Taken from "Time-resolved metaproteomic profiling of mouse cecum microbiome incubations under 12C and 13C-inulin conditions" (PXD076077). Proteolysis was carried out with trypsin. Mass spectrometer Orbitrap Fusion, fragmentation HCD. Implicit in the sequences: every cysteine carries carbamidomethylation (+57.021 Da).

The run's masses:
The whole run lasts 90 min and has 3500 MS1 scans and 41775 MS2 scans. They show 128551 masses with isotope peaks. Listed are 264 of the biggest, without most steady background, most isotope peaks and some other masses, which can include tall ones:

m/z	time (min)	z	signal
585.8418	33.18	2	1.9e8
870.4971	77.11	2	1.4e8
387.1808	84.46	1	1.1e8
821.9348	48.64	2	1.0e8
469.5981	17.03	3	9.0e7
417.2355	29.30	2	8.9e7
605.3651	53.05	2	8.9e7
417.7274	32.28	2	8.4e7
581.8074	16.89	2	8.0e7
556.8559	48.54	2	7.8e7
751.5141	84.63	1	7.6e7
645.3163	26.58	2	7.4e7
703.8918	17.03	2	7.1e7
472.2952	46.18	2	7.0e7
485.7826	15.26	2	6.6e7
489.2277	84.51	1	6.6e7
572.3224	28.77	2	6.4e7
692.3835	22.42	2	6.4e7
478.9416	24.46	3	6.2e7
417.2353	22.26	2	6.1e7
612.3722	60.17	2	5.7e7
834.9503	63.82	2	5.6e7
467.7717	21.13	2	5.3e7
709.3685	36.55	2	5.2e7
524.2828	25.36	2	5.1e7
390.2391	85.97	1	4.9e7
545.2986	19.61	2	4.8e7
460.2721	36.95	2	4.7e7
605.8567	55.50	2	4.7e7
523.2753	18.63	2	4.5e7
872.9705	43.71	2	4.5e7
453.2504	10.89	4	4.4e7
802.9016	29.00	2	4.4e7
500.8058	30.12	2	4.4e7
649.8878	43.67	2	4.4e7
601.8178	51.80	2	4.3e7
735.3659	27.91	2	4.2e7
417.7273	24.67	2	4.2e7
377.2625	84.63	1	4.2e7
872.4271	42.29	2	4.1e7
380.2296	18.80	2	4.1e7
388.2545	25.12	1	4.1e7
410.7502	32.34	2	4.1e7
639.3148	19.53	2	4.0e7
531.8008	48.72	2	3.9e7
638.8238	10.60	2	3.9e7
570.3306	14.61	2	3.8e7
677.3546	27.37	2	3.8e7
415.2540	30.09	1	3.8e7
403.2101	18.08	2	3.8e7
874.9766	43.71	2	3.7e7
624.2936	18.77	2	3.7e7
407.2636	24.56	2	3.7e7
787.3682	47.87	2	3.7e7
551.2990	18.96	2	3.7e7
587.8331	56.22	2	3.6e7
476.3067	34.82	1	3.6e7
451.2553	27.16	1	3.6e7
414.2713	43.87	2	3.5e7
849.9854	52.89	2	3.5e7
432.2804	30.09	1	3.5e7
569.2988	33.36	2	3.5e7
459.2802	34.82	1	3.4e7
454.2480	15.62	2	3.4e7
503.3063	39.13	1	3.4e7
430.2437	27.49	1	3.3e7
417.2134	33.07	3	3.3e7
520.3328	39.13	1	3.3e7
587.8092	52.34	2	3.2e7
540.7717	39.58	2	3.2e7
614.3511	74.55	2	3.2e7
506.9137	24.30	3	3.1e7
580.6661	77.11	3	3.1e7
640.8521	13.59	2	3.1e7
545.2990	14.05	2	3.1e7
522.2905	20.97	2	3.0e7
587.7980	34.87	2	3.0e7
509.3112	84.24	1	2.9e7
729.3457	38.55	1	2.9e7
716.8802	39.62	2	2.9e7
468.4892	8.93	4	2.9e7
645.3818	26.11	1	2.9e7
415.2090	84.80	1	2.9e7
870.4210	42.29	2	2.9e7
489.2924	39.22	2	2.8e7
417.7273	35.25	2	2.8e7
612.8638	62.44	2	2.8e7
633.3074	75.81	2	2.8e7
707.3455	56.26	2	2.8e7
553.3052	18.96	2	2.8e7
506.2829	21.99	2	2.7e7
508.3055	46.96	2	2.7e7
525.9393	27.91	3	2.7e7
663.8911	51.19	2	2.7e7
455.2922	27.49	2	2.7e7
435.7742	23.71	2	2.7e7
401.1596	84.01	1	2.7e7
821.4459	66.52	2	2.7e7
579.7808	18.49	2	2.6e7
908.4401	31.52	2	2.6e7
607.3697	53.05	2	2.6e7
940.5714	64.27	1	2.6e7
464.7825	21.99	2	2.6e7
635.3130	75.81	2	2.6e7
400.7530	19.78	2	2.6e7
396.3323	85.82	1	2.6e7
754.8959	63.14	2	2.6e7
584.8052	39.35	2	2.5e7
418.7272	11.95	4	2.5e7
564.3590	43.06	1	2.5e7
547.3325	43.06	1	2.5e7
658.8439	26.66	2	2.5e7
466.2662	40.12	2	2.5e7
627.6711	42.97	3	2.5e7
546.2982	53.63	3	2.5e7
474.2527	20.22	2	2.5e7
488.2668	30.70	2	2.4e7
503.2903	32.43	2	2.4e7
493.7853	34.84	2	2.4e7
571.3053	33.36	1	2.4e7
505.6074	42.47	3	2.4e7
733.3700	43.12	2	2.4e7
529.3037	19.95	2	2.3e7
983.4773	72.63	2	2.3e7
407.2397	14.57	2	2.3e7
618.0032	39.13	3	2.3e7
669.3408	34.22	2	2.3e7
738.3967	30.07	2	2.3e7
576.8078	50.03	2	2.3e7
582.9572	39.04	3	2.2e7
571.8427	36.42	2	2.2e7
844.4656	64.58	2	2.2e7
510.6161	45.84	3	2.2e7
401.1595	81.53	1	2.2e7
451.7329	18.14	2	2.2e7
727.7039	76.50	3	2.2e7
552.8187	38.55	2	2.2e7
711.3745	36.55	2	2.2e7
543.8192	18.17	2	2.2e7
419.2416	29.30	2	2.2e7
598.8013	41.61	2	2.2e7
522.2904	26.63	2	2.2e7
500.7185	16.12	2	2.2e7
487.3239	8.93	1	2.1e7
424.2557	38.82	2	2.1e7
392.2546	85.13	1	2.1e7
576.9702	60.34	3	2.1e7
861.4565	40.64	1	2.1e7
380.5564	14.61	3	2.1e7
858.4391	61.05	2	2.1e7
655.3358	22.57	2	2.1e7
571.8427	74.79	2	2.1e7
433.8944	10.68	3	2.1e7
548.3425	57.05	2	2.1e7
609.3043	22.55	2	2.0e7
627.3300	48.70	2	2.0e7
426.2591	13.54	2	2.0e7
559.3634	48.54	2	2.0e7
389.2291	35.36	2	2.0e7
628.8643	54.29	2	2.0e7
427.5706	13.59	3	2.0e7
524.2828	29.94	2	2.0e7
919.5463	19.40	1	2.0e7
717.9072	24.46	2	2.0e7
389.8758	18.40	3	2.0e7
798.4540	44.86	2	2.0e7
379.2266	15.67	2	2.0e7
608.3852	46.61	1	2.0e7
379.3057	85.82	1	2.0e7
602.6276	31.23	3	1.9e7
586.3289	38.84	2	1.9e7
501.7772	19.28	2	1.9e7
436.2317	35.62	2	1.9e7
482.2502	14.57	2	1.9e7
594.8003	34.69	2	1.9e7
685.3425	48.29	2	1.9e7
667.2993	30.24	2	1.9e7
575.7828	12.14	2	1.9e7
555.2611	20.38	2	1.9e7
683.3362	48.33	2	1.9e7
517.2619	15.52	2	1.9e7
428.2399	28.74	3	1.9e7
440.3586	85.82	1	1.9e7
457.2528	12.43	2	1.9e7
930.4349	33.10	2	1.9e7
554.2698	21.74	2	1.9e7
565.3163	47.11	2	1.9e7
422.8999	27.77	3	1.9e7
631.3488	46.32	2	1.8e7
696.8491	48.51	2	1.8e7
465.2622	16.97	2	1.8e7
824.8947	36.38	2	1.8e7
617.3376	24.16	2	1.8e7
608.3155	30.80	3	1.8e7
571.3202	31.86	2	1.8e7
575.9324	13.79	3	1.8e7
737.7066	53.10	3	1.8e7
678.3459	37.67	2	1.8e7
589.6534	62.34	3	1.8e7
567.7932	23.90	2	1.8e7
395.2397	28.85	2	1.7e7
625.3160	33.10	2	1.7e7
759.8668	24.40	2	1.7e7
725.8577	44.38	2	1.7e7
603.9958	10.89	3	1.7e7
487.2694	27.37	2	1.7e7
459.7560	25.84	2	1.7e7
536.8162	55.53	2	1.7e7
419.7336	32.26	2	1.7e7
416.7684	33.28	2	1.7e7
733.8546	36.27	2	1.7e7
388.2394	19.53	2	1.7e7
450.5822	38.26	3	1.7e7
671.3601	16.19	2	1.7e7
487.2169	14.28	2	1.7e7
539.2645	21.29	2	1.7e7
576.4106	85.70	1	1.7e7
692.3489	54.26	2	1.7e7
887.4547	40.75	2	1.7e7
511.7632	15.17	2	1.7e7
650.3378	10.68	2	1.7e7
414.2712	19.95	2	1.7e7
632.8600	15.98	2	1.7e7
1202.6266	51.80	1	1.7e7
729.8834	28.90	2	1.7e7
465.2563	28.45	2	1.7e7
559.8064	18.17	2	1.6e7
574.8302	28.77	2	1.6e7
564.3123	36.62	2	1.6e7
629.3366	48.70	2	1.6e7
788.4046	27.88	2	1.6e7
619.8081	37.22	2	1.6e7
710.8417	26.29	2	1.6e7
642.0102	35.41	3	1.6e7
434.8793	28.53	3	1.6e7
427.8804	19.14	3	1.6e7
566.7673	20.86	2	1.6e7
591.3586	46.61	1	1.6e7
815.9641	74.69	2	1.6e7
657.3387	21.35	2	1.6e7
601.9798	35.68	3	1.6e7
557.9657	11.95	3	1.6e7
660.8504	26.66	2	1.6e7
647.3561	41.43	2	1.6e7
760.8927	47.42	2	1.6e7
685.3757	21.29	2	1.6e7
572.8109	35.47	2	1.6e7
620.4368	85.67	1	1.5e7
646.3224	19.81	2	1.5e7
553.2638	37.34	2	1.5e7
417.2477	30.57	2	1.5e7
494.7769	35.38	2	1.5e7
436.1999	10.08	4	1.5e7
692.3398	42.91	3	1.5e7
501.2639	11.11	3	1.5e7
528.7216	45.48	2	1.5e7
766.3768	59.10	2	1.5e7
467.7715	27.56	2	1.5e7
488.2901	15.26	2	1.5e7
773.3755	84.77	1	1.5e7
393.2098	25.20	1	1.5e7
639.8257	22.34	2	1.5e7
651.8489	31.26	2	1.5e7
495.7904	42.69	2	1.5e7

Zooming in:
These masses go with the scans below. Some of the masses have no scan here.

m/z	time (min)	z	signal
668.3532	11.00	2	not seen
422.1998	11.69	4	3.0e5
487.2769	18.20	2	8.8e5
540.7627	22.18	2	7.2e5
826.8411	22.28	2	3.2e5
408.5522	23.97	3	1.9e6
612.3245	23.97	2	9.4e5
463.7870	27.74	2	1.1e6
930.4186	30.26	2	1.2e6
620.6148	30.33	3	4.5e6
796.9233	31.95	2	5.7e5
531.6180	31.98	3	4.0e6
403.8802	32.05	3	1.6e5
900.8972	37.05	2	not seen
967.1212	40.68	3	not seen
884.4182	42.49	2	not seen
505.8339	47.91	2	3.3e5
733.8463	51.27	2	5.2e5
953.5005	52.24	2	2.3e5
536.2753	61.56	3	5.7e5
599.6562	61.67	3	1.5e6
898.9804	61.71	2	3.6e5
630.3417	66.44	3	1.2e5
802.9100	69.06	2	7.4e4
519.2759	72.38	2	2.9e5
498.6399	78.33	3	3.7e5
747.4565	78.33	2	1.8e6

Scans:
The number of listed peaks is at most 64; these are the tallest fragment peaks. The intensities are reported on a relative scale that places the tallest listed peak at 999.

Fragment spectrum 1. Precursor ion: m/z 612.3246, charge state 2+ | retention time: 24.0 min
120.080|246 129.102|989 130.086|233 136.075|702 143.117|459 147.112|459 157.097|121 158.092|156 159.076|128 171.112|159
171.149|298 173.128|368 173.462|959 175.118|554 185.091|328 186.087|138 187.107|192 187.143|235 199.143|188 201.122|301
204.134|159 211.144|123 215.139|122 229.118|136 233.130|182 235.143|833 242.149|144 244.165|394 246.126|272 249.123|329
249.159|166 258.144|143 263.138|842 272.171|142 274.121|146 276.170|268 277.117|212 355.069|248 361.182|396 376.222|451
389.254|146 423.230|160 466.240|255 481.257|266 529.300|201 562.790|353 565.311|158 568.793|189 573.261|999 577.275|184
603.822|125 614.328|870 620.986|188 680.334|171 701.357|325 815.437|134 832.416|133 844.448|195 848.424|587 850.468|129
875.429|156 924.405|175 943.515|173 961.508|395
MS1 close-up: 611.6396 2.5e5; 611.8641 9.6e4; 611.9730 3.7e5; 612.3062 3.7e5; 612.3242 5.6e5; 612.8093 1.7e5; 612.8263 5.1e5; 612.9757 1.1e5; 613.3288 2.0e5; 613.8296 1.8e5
Ions assigned: {"y5": 573.26, "b2": 263.14, "a2": 235.14, "imm Y": 136.08, "y7": 848.42, "y1": 175.12, "b3": 376.22, "y3": 361.18, "y8": 961.51, "y9++": 562.79, "y6": 701.36, "y8++": 481.26, "imm F": 120.08, "b7-H2O++": 423.23, "y1-NH3": 158.09, "internal LFK": 389.25}
ID: VYLFKPDGER
ID confidence: high, 99%
Could also be: none close

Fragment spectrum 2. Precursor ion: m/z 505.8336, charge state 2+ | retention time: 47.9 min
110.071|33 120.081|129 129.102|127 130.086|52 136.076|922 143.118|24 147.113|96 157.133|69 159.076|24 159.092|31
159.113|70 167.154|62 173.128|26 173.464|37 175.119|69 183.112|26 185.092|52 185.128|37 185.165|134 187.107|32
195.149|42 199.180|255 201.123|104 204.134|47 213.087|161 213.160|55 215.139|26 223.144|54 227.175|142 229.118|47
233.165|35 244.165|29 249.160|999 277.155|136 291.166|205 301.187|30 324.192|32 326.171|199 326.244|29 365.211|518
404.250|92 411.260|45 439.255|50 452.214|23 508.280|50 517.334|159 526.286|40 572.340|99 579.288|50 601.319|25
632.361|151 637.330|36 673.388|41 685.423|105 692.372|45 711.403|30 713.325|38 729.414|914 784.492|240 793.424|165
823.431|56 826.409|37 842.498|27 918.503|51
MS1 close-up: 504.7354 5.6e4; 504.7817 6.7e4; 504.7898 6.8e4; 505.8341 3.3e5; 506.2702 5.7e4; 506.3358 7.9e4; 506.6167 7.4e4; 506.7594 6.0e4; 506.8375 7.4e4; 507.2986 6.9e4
Ions assigned: {"a2": 199.18, "y8": 784.49, "b2": 227.18, "y1-H2O": 129.10, "y7": 685.42, "y1": 147.11, "y1-NH3": 130.09, "y3": 301.19, "y2": 244.17, "b3": 326.24}
ID: IIVASLLGPK
ID confidence: medium, 65%
Could also be: none close

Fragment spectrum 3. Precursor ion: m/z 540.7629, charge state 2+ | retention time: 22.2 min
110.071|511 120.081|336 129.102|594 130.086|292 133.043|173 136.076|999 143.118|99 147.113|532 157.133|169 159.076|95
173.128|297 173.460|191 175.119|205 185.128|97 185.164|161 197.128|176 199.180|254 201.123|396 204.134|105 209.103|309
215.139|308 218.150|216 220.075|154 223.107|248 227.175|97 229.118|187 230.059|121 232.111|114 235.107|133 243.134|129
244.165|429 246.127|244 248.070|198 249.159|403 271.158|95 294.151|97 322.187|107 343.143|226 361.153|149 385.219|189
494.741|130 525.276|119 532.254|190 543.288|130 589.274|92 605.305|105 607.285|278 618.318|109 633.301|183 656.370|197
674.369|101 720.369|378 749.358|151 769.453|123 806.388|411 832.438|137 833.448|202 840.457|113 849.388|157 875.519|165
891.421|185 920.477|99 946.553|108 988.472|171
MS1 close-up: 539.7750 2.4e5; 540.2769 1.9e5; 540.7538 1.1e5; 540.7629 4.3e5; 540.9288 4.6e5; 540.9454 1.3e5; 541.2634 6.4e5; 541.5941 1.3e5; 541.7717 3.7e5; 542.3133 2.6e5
Ions assigned: {"y6": 720.37, "y5": 607.29, "b3-H2O": 343.14, "y1": 175.12, "y7": 833.45, "b2": 248.07, "y6-CH4SO": 656.37, "p-NH3++": 532.25, "a1": 133.04, "b7": 849.39, "a2": 220.08, "b3": 361.15, "y5-CH4SO": 543.29, "y7-CH4SO": 769.45, "b2-H2O": 230.06, "y8": 920.48, "y5-H2O": 589.27}
ID: CSIIEVM(+15.99)GR
ID confidence: high, 99%
Could also be: none close

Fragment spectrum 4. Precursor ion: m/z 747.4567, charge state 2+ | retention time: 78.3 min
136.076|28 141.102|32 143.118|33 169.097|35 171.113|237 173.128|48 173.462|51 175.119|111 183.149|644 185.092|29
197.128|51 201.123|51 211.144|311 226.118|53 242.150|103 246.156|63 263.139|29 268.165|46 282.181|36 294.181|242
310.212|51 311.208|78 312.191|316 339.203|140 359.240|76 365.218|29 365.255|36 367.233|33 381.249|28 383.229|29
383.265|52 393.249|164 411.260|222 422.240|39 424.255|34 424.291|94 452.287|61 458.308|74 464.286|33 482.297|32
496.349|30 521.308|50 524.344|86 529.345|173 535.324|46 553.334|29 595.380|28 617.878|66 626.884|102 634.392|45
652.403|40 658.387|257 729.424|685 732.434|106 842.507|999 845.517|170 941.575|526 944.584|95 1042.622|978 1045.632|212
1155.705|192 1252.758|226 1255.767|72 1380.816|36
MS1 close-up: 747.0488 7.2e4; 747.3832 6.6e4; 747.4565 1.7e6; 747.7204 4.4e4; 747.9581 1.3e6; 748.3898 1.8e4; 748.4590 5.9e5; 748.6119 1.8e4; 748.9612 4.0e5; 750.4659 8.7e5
Ions assigned: {"y8": 842.51, "y10": 1042.62, "y7": 729.42, "internal PI-CO": 183.15, "y9": 941.58, "internal PIT": 312.19, "internal PI": 211.14, "y6": 658.39, "internal PIT-H2O": 294.18, "b2": 171.11, "y12": 1252.76, "internal PITV": 411.26, "y11": 1155.71, "y5": 529.35, "b4": 339.20, "y1": 175.12, "b3": 242.15, "y12++": 626.88, "a5": 424.29, "internal PITVI": 524.34, "a4": 311.21, "y3": 359.24, "y4": 458.31, "y12-H2O++": 617.88, "y2": 246.16, "b5": 452.29, "internal GAP": 226.12, "internal TV": 201.12, "internal TV-CO": 173.13, "b6-H2O": 535.32, "b7-H2O": 634.39, "b7": 652.40, "y14": 1380.82, "internal API": 282.18, "internal AP": 169.10, "a2": 143.12, "internal AP-CO": 141.10, "b6": 553.33, "internal APIT": 383.23, "y7++": 365.22, "internal PITVIA": 595.38}
ID: LGAPITVIAEAVLAR
ID confidence: high, 99%
Could also be: none close

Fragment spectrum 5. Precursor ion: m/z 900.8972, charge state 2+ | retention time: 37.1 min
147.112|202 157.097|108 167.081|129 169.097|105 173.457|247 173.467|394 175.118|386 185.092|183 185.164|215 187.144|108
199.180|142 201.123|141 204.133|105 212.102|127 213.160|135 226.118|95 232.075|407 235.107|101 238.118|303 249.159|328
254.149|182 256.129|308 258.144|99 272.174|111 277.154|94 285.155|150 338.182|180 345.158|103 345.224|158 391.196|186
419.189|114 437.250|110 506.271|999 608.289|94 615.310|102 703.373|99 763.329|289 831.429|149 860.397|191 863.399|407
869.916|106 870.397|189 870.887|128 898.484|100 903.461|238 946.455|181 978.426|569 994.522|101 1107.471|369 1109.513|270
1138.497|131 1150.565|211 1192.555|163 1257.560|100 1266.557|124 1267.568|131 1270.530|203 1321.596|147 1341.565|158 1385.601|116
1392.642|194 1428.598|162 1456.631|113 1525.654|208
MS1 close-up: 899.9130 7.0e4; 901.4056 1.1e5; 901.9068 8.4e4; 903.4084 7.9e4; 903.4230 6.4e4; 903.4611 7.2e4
Ions assigned: {"b2": 232.08, "y1": 175.12, "y10": 1109.51, "y13-CH4SO": 1392.64, "y9": 946.46, "y11-CH4SO": 1192.56, "y3": 345.22, "y8": 831.43, "y12-CH4SO": 1321.60, "y12": 1385.60, "y13": 1456.63, "b3": 345.16, "y6-NH3": 615.31, "y7": 703.37}
ID: ACIAEM(+15.99)YDQATADAVR
ID confidence: high, 99%
Could also be: none close

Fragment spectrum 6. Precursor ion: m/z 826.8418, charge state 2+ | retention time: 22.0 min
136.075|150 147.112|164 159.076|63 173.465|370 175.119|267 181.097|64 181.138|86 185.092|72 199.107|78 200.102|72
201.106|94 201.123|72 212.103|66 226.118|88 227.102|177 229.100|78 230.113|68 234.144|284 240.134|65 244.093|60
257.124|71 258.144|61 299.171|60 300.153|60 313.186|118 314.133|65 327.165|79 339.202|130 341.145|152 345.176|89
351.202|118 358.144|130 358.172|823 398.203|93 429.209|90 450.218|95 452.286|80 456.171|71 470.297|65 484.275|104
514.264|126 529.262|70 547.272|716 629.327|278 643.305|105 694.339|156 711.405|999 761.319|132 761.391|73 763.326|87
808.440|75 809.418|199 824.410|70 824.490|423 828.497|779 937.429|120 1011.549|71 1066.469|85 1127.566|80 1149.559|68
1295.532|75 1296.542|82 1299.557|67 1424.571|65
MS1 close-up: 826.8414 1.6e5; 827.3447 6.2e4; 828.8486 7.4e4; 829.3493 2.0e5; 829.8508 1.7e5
Ions assigned: {"y5": 547.27, "y2": 234.14, "y1": 147.11, "y6": 694.34, "internal PEN": 341.15, "y13++": 761.32, "b3": 358.14, "y8": 937.43, "y4": 450.22, "a2": 201.11, "y3-H2O": 345.18, "y9": 1066.47, "y11 isotope": 1296.54, "b2": 229.10, "y11": 1295.53, "internal PEND": 456.17, "y5-H2O": 529.26, "internal PSE": 314.13, "y12": 1424.57}
ID: MPENDENEFPSESK
ID confidence: high, 99%
Could also be: none close

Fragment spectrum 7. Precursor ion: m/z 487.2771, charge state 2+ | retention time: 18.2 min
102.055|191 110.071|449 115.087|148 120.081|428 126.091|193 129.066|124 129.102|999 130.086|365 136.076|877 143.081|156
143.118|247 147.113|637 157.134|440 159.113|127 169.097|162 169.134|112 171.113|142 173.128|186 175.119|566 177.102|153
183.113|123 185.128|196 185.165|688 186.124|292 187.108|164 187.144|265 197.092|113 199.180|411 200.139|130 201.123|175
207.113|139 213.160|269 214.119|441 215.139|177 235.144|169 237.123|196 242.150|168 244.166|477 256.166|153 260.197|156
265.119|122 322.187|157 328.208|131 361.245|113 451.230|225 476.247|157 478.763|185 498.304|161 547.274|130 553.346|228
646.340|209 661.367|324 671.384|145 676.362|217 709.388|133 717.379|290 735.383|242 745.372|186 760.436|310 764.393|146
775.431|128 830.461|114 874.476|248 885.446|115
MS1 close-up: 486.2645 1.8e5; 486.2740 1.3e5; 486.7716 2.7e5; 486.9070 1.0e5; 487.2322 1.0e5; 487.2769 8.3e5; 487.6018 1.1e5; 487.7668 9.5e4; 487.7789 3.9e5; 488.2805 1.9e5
Ions assigned: {"y1-H2O": 129.10, "imm Y": 136.08, "y1": 147.11, "imm H": 110.07, "b2": 214.12, "y1-NH3": 130.09, "y5": 661.37, "y6": 760.44, "a2": 186.12, "y7": 874.48, "p-NH3++": 478.76, "y4": 498.30, "b4": 476.25, "y2": 260.20, "y3": 361.25, "b2-NH3": 197.09}
ID: VNVYHTLK
ID confidence: high, 99%
Could also be: none close

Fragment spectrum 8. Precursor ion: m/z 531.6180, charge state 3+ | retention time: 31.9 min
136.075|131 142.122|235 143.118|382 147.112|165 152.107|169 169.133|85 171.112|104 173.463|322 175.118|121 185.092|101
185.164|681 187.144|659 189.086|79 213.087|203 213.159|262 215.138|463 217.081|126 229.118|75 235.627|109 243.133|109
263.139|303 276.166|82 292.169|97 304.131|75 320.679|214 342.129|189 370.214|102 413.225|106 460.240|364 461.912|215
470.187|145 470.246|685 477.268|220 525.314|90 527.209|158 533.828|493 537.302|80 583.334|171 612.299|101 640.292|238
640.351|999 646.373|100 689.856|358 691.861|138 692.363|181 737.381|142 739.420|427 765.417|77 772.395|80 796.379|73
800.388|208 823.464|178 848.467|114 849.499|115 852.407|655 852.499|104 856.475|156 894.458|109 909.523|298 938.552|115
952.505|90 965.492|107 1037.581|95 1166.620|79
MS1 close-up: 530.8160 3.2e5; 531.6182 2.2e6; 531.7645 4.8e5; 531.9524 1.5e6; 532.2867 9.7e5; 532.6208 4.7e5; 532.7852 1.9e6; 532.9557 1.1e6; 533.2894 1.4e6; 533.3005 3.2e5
Ions assigned: {"y6": 640.35, "y4": 470.25, "a2": 187.14, "b2": 215.14, "y7": 739.42, "y13+++": 460.24, "y13++": 689.86, "y9": 909.52, "internal PDEQGL": 640.29, "y6++": 320.68, "internal PDE": 342.13, "y5": 583.33, "internal PDEQG": 527.21, "internal PDEQ": 470.19, "y1": 175.12, "y4++": 235.63, "y3": 413.23, "y8": 852.50, "y7++": 370.21, "y5++": 292.17, "y10": 1037.58, "y2": 276.17, "y11": 1166.62}
ID: LTPDEQGLVGIGHTR
ID confidence: high, 99%
Could also be: none close

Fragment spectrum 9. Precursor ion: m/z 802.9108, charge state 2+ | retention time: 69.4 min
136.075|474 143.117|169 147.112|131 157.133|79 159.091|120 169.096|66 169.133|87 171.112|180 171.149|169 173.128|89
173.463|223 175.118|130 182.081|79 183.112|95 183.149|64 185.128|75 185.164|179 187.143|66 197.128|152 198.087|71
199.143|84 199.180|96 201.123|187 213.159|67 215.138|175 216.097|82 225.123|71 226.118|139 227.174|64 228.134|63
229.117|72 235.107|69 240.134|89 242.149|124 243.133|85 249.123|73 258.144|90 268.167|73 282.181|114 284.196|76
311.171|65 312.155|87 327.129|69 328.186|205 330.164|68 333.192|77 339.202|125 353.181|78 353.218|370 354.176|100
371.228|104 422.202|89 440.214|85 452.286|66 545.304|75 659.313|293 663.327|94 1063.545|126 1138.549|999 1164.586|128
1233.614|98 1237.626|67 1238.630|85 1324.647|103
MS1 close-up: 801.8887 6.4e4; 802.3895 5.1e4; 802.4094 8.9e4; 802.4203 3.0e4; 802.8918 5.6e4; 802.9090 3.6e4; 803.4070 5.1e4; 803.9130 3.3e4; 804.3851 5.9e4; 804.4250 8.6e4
Ions assigned: {"y5": 659.31, "a2": 215.14, "y1": 147.11, "imm W": 159.09, "y10": 1233.61, "b4-H2O": 440.21, "b2": 243.13, "b3-H2O": 353.18, "y2": 333.19, "b2-H2O": 225.12}
ID: ELQSINFLPNDWK at M+1
ID confidence: medium, 80%
Could also be: none close

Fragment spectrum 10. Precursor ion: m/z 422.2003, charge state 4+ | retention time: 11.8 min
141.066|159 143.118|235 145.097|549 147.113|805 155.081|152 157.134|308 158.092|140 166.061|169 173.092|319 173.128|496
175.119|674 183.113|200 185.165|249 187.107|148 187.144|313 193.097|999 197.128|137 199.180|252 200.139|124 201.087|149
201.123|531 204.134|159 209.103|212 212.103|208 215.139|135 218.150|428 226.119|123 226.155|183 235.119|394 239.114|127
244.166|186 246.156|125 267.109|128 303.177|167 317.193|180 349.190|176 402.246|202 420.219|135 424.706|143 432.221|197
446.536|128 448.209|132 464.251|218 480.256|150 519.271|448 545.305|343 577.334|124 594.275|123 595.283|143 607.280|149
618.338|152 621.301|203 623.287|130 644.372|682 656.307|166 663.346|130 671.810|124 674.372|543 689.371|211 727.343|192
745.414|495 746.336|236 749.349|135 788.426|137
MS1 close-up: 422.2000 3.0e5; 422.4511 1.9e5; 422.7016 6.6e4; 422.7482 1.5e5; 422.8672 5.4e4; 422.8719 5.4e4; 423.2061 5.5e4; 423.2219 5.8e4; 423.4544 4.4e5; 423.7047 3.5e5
Ions assigned: {"a2": 193.10, "y1": 147.11, "y2-NH3": 201.12, "y2": 218.15, "b3": 349.19, "y5": 607.28, "b11+++": 446.54, "y2-H2O": 200.14}
ID: GYKPHMEVHEEMAK
ID confidence: fairly high, 90%
Could also be: none close

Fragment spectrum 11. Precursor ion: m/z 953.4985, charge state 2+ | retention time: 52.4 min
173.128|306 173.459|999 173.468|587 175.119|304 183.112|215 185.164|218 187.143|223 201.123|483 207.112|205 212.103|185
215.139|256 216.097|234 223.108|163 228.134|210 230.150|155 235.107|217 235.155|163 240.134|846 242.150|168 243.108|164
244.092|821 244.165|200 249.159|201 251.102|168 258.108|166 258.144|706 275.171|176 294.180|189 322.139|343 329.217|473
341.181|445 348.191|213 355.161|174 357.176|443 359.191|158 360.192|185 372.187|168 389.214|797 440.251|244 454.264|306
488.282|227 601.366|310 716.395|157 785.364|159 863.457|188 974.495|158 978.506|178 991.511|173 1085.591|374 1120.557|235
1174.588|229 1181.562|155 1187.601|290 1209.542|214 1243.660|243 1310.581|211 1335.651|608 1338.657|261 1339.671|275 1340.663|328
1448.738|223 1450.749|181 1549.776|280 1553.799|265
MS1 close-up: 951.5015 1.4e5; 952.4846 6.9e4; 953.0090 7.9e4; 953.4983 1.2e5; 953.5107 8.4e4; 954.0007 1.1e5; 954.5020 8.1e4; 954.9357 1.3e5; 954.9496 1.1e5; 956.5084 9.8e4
Ions assigned: {"b3-H2O": 240.13, "y3": 389.21, "b3": 258.14, "y11": 1335.65, "b2": 201.12, "y5": 601.37, "a2": 173.13, "y13": 1549.78, "b5-H2O": 440.25, "y9": 1120.56, "y4": 488.28, "y12": 1448.74, "b2-H2O": 183.11, "y7": 863.46, "y2": 275.17, "y8": 991.51, "y3-NH3": 372.19, "internal TGVT": 359.19, "y8-NH3": 974.50, "y6": 716.40, "a3": 230.15}
ID: VTGVTLSQEQFDLVNQK
ID confidence: high, 99%
Could also be: none close

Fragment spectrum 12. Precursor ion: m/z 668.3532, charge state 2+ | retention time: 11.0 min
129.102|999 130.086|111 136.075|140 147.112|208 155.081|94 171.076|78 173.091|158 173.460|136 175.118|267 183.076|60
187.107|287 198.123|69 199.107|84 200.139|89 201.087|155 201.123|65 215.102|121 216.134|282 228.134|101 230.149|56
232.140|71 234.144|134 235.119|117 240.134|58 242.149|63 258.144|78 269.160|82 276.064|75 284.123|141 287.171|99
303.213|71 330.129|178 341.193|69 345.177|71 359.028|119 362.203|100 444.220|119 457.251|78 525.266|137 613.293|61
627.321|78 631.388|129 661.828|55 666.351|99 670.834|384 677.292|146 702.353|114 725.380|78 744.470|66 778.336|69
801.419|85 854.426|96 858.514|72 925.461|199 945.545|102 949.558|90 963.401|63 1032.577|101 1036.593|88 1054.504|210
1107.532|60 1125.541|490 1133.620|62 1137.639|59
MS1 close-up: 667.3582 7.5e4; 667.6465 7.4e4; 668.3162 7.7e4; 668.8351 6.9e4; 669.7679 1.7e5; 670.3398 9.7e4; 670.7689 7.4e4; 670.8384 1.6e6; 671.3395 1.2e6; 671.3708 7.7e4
Ions assigned: {"y1": 175.12, "a2": 173.09, "b2": 201.09, "b3-H2O": 284.12, "y5": 631.39, "y8": 945.55, "y9": 1032.58, "y7": 858.51, "y2": 303.21, "y6": 744.47, "y10": 1133.62, "b2-H2O": 183.08}
ID: EATSSNLNTLKR at M+2
ID confidence: fairly high, 90%
Could also be: none close

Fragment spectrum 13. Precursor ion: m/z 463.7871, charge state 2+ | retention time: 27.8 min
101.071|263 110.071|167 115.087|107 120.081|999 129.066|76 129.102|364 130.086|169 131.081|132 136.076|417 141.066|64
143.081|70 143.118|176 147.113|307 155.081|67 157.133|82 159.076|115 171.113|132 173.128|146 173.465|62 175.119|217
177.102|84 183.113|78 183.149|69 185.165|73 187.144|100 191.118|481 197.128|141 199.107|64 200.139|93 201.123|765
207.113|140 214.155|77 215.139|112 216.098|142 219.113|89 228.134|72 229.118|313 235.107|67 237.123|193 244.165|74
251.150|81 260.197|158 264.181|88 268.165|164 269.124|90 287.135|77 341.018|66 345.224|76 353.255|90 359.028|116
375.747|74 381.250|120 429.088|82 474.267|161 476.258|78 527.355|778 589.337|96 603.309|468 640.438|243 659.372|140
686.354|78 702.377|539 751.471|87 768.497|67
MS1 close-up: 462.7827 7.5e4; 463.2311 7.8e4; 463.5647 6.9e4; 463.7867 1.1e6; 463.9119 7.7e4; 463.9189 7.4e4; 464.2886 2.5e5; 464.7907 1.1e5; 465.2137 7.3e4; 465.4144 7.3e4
Ions assigned: {"y5": 527.36, "y1-H2O": 129.10, "y1": 147.11, "imm Q": 101.07, "y6": 640.44, "y1-NH3": 130.09, "internal IPG": 268.17, "y2": 260.20, "a2": 131.08, "internal IPGI": 381.25, "b2": 159.08, "b3-H2O": 269.12, "y5++": 264.18, "y7-NH3": 751.47, "b3": 287.14, "y7": 768.50, "b2-H2O": 141.07}
ID: ASQIPGIIK
ID confidence: high, 99%
Could also be: none close

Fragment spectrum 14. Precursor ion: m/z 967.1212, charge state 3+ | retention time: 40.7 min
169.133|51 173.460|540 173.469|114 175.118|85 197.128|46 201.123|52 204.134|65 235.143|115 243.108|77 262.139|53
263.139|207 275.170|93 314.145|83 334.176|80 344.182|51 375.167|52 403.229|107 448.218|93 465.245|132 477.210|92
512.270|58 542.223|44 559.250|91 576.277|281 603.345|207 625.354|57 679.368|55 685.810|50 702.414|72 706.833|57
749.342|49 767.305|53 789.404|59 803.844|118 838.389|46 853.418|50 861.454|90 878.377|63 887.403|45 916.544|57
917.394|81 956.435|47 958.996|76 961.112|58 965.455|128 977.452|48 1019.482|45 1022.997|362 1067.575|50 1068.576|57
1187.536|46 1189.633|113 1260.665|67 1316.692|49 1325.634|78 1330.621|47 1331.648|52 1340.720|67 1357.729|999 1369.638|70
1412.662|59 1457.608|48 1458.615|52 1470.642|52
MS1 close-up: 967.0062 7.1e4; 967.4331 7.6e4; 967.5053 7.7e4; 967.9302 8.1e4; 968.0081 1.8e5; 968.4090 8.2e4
Ions assigned: -
ID: unidentified

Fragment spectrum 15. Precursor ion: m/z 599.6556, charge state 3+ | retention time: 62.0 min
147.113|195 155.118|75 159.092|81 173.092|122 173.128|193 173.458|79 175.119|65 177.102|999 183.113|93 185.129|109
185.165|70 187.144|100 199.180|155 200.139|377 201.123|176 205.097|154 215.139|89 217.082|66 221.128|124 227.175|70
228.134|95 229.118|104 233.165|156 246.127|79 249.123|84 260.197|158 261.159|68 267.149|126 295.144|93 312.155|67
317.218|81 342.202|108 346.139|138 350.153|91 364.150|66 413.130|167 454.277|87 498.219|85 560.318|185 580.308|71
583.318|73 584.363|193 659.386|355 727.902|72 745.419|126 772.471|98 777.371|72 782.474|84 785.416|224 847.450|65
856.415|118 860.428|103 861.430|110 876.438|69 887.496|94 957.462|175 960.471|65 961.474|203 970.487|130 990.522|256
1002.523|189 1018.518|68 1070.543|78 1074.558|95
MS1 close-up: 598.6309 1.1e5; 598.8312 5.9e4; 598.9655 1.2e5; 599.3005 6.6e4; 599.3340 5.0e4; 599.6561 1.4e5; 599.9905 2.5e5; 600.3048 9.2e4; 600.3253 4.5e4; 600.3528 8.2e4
Ions assigned: {"a2": 200.14, "y9": 990.52, "y14++": 785.42, "y1": 147.11, "y2": 260.20, "b2": 228.13, "y13++": 727.90, "y8-NH3": 876.44}
ID: NLDTLLHPQFDATALK
ID confidence: fairly high, 90%
Could also be: none close

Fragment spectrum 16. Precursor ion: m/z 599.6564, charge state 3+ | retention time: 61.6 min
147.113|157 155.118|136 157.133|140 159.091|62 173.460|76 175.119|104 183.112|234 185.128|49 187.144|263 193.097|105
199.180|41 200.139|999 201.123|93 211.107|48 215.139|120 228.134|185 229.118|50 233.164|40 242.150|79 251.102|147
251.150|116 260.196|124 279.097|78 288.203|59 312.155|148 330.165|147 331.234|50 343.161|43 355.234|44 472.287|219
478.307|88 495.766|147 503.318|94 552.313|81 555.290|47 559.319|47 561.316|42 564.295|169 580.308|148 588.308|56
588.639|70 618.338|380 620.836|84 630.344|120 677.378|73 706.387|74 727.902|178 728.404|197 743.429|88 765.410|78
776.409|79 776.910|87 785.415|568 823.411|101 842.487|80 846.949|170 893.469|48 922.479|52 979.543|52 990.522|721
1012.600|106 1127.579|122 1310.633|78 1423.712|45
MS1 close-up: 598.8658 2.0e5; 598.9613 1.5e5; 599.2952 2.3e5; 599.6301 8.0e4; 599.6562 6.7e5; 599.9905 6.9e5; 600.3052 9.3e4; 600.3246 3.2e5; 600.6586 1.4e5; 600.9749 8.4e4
The same precursor as scan 15 and at about the same time. Shared peaks include scan 15's b2, y1, y2, y9, y13++ and y14++.
Ions assigned: {"a2": 200.14, "y9": 990.52, "y14++": 785.42, "y6": 618.34, "internal TL-CO": 187.14, "y13++ isotope": 728.40, "b2": 228.13, "y13++": 727.90, "y10++": 564.30, "y1": 147.11, "internal LDT-H2O": 312.16, "internal LDT": 330.17, "y9++": 495.77, "internal AL-CO": 157.13, "y2": 260.20, "y10": 1127.58, "internal TL": 215.14, "internal LH": 251.15, "y5": 503.32, "internal LD-CO": 201.12, "y14-H2O++ isotope": 776.91, "y11++": 620.84, "y14-H2O++": 776.41, "y7": 765.41, "y12++": 677.38, "y3": 331.23, "internal LD": 229.12, "internal AL": 185.13, "y8": 893.47, "b2-NH3": 211.11, "y10-H2O++": 555.29, "b3": 343.16}
ID: NLDTLLHPQFDATALK
ID confidence: high, 99%
Could also be: none close

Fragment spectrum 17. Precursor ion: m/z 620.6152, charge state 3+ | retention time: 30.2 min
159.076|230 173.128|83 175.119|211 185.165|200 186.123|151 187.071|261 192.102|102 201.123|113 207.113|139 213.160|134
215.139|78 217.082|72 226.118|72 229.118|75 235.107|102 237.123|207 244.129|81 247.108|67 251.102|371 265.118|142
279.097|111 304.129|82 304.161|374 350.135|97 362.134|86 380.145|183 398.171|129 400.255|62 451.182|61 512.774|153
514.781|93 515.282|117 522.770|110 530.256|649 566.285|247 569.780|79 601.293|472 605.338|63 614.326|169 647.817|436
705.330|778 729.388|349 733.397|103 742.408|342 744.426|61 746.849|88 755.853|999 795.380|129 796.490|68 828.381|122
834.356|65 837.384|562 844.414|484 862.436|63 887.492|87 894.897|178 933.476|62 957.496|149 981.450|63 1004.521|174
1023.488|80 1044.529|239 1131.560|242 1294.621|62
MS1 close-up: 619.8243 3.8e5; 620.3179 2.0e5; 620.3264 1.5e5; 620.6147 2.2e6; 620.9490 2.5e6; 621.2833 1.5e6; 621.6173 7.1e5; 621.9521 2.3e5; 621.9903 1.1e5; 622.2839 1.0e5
Ions assigned: {"y4": 530.26, "y7": 844.41, "y5": 601.29, "y2": 304.16, "y6": 729.39, "y1": 175.12, "y8": 957.50, "internal AYD": 350.14, "b14-H2O++": 834.36}
ID: QFM(+15.99)AYDMIDKAPEER
ID confidence: low, 50%
Could also be: QFMAYDM(+15.99)IDKAPEER, low, 45%
The fragments leave the site open.

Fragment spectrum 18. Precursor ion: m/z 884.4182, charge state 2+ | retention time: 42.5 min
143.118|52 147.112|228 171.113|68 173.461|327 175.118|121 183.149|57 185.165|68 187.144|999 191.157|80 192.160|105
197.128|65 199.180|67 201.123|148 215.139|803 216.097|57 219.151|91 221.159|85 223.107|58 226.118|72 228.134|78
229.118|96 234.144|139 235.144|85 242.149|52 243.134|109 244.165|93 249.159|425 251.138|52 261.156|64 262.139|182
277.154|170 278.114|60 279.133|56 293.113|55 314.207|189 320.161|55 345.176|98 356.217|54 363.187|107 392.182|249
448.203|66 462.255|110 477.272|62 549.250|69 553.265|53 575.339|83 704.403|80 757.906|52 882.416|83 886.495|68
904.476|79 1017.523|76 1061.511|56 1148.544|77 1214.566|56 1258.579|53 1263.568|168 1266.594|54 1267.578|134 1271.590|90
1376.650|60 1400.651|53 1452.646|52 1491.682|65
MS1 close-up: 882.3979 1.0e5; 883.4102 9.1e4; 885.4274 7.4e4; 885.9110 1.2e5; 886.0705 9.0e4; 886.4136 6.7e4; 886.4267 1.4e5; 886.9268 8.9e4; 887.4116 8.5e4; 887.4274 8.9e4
Ions assigned: {"a2": 249.16, "b3": 392.18, "y1": 147.11, "b2": 277.15, "y11": 1263.57, "y2": 234.14, "y4": 462.26, "y3": 363.19, "y3-H2O": 345.18, "y5": 575.34, "y10": 1148.54, "y13": 1491.68, "y12": 1376.65, "y9": 1061.51}
ID: YLDIDSNNEEIVESK
ID confidence: medium, 65%
Could also be: YLDLDSNNEEIVESK, very low, 35%
The I/L forms fit the peaks equally well.

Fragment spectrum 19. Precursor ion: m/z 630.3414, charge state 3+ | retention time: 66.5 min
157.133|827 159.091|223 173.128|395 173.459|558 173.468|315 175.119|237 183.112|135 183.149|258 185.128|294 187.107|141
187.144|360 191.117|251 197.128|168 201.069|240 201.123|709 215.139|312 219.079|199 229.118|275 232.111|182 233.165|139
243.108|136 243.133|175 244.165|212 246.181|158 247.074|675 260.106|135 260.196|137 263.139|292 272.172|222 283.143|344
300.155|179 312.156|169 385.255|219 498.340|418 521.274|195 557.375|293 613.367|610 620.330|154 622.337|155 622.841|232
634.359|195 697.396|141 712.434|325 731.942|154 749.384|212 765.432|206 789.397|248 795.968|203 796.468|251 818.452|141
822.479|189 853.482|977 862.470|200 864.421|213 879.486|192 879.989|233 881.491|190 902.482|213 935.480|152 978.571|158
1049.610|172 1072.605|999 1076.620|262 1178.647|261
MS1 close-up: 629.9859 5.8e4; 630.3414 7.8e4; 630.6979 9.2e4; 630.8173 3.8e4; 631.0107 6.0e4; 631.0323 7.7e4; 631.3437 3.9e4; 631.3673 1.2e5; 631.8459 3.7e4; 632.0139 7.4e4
Ions assigned: {"y9": 1072.61, "b2": 247.07, "y15++ isotope": 879.99, "y6": 749.38, "y13++": 765.43, "y7": 862.47, "a2": 219.08, "y4": 521.27, "y5": 634.36, "y15++": 879.49, "y2": 260.20}
ID: MDIETVKPILDICTLK
ID confidence: high, 99%
Could also be: none close

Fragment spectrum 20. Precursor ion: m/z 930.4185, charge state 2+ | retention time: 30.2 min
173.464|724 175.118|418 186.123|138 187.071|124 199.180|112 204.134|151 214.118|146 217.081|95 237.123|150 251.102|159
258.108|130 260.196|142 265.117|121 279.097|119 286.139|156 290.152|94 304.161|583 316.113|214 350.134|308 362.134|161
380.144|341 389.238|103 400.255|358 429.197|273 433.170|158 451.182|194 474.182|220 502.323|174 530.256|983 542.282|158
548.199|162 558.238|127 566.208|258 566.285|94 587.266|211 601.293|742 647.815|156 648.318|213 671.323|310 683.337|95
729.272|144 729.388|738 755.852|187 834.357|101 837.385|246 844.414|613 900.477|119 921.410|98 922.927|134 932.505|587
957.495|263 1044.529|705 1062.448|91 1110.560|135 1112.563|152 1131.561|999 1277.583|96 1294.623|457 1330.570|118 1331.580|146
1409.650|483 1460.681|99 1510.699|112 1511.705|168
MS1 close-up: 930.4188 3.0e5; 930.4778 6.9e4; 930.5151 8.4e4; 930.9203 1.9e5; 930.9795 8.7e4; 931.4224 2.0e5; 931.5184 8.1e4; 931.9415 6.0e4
Ions assigned: {"y4": 530.26, "y5": 601.29, "y6": 729.39, "y7": 844.41, "y2": 304.16, "y1": 175.12, "internal AYD": 350.13, "y8": 957.50, "b11 isotope": 1331.58, "b11": 1330.57, "b14-H2O++": 834.36, "p-H2O++": 921.41}
ID: QFMAYDM(+15.99)IDKAPEER
ID confidence: medium, 75%
Could also be: QFM(+15.99)AYDMIDKAPEER, very low, 20%
The fragments leave the site open.

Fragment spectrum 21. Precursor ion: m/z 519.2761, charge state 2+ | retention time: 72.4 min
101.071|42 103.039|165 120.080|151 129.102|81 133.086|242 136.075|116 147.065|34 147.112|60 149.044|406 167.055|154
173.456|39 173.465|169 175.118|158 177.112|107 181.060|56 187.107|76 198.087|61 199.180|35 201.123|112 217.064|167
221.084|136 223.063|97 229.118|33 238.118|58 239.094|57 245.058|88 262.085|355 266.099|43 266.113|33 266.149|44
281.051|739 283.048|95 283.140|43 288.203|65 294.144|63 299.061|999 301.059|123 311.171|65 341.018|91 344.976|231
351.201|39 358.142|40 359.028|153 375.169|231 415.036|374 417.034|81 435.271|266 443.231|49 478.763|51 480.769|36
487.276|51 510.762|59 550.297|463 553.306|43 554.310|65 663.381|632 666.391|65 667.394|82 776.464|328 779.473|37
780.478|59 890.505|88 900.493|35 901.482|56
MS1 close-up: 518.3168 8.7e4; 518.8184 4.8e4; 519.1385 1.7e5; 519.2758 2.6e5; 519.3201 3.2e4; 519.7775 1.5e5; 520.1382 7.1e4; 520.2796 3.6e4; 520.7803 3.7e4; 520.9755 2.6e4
Ions assigned: {"y5": 663.38, "y4": 550.30, "b2": 262.09, "y6": 776.46, "y3": 435.27, "b3": 375.17, "y1": 175.12, "imm F": 120.08, "b2-NH3": 245.06, "y7": 890.51, "y2": 288.20, "b3-CH4SO": 311.17, "b2-CH4SO": 198.09, "p-NH3++": 510.76, "p-CH4SO++": 487.28, "b3-NH3": 358.14}
ID: M(+15.99)NLLDFLR
ID confidence: high, 99%
Could also be: none close

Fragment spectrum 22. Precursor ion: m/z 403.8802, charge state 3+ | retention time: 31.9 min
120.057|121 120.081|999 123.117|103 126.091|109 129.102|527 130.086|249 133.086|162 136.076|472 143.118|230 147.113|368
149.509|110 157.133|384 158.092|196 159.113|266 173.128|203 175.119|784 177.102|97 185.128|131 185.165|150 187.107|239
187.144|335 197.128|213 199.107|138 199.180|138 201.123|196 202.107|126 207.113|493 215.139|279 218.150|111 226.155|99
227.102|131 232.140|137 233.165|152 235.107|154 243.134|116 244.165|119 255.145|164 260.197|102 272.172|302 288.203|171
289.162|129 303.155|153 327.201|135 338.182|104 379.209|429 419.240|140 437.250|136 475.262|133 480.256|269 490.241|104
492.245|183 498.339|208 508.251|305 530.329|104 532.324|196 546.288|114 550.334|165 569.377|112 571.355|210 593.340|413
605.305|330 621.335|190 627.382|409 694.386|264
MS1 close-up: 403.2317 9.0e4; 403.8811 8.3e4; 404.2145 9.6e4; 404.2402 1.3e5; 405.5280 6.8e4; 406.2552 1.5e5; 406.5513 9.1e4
Ions assigned: {"imm F": 120.08, "y1": 175.12, "imm Y": 136.08, "y3": 379.21, "y5": 605.31, "y4": 508.25, "y1-NH3": 158.09, "b4": 492.25, "y5++": 303.16, "y2": 232.14, "y4-H2O": 490.24}
ID: KAYEIPEFGR
ID confidence: high, 99%
Could also be: none close

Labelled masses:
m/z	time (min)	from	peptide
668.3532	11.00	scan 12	EATSSNLNTLKR at M+2
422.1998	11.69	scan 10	GYKPHMEVHEEMAK
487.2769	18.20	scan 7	VNVYHTLK
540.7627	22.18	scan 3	CSIIEVM(+15.99)GR
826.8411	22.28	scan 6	MPENDENEFPSESK
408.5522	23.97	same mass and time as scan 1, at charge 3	VYLFKPDGER
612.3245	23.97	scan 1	VYLFKPDGER
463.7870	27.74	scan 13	ASQIPGIIK
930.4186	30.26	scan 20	QFMAYDM(+15.99)IDKAPEER (site uncertain)
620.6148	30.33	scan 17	QFM(+15.99)AYDMIDKAPEER (site uncertain)
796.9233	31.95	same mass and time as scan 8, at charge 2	LTPDEQGLVGIGHTR
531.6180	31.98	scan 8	LTPDEQGLVGIGHTR
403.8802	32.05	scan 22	KAYEIPEFGR
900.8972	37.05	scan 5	ACIAEM(+15.99)YDQATADAVR
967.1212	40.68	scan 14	unknown
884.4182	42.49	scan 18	YLDIDSNNEEIVESK (I or L uncertain)
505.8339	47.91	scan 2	IIVASLLGPK (uncertain)
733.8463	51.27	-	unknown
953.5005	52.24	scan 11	VTGVTLSQEQFDLVNQK
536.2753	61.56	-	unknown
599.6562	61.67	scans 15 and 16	NLDTLLHPQFDATALK
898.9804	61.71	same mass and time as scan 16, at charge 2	NLDTLLHPQFDATALK
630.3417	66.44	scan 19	MDIETVKPILDICTLK
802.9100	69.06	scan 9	ELQSINFLPNDWK at M+1 (uncertain)
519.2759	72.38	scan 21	M(+15.99)NLLDFLR
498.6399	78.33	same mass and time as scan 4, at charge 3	LGAPITVIAEAVLAR
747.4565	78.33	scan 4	LGAPITVIAEAVLAR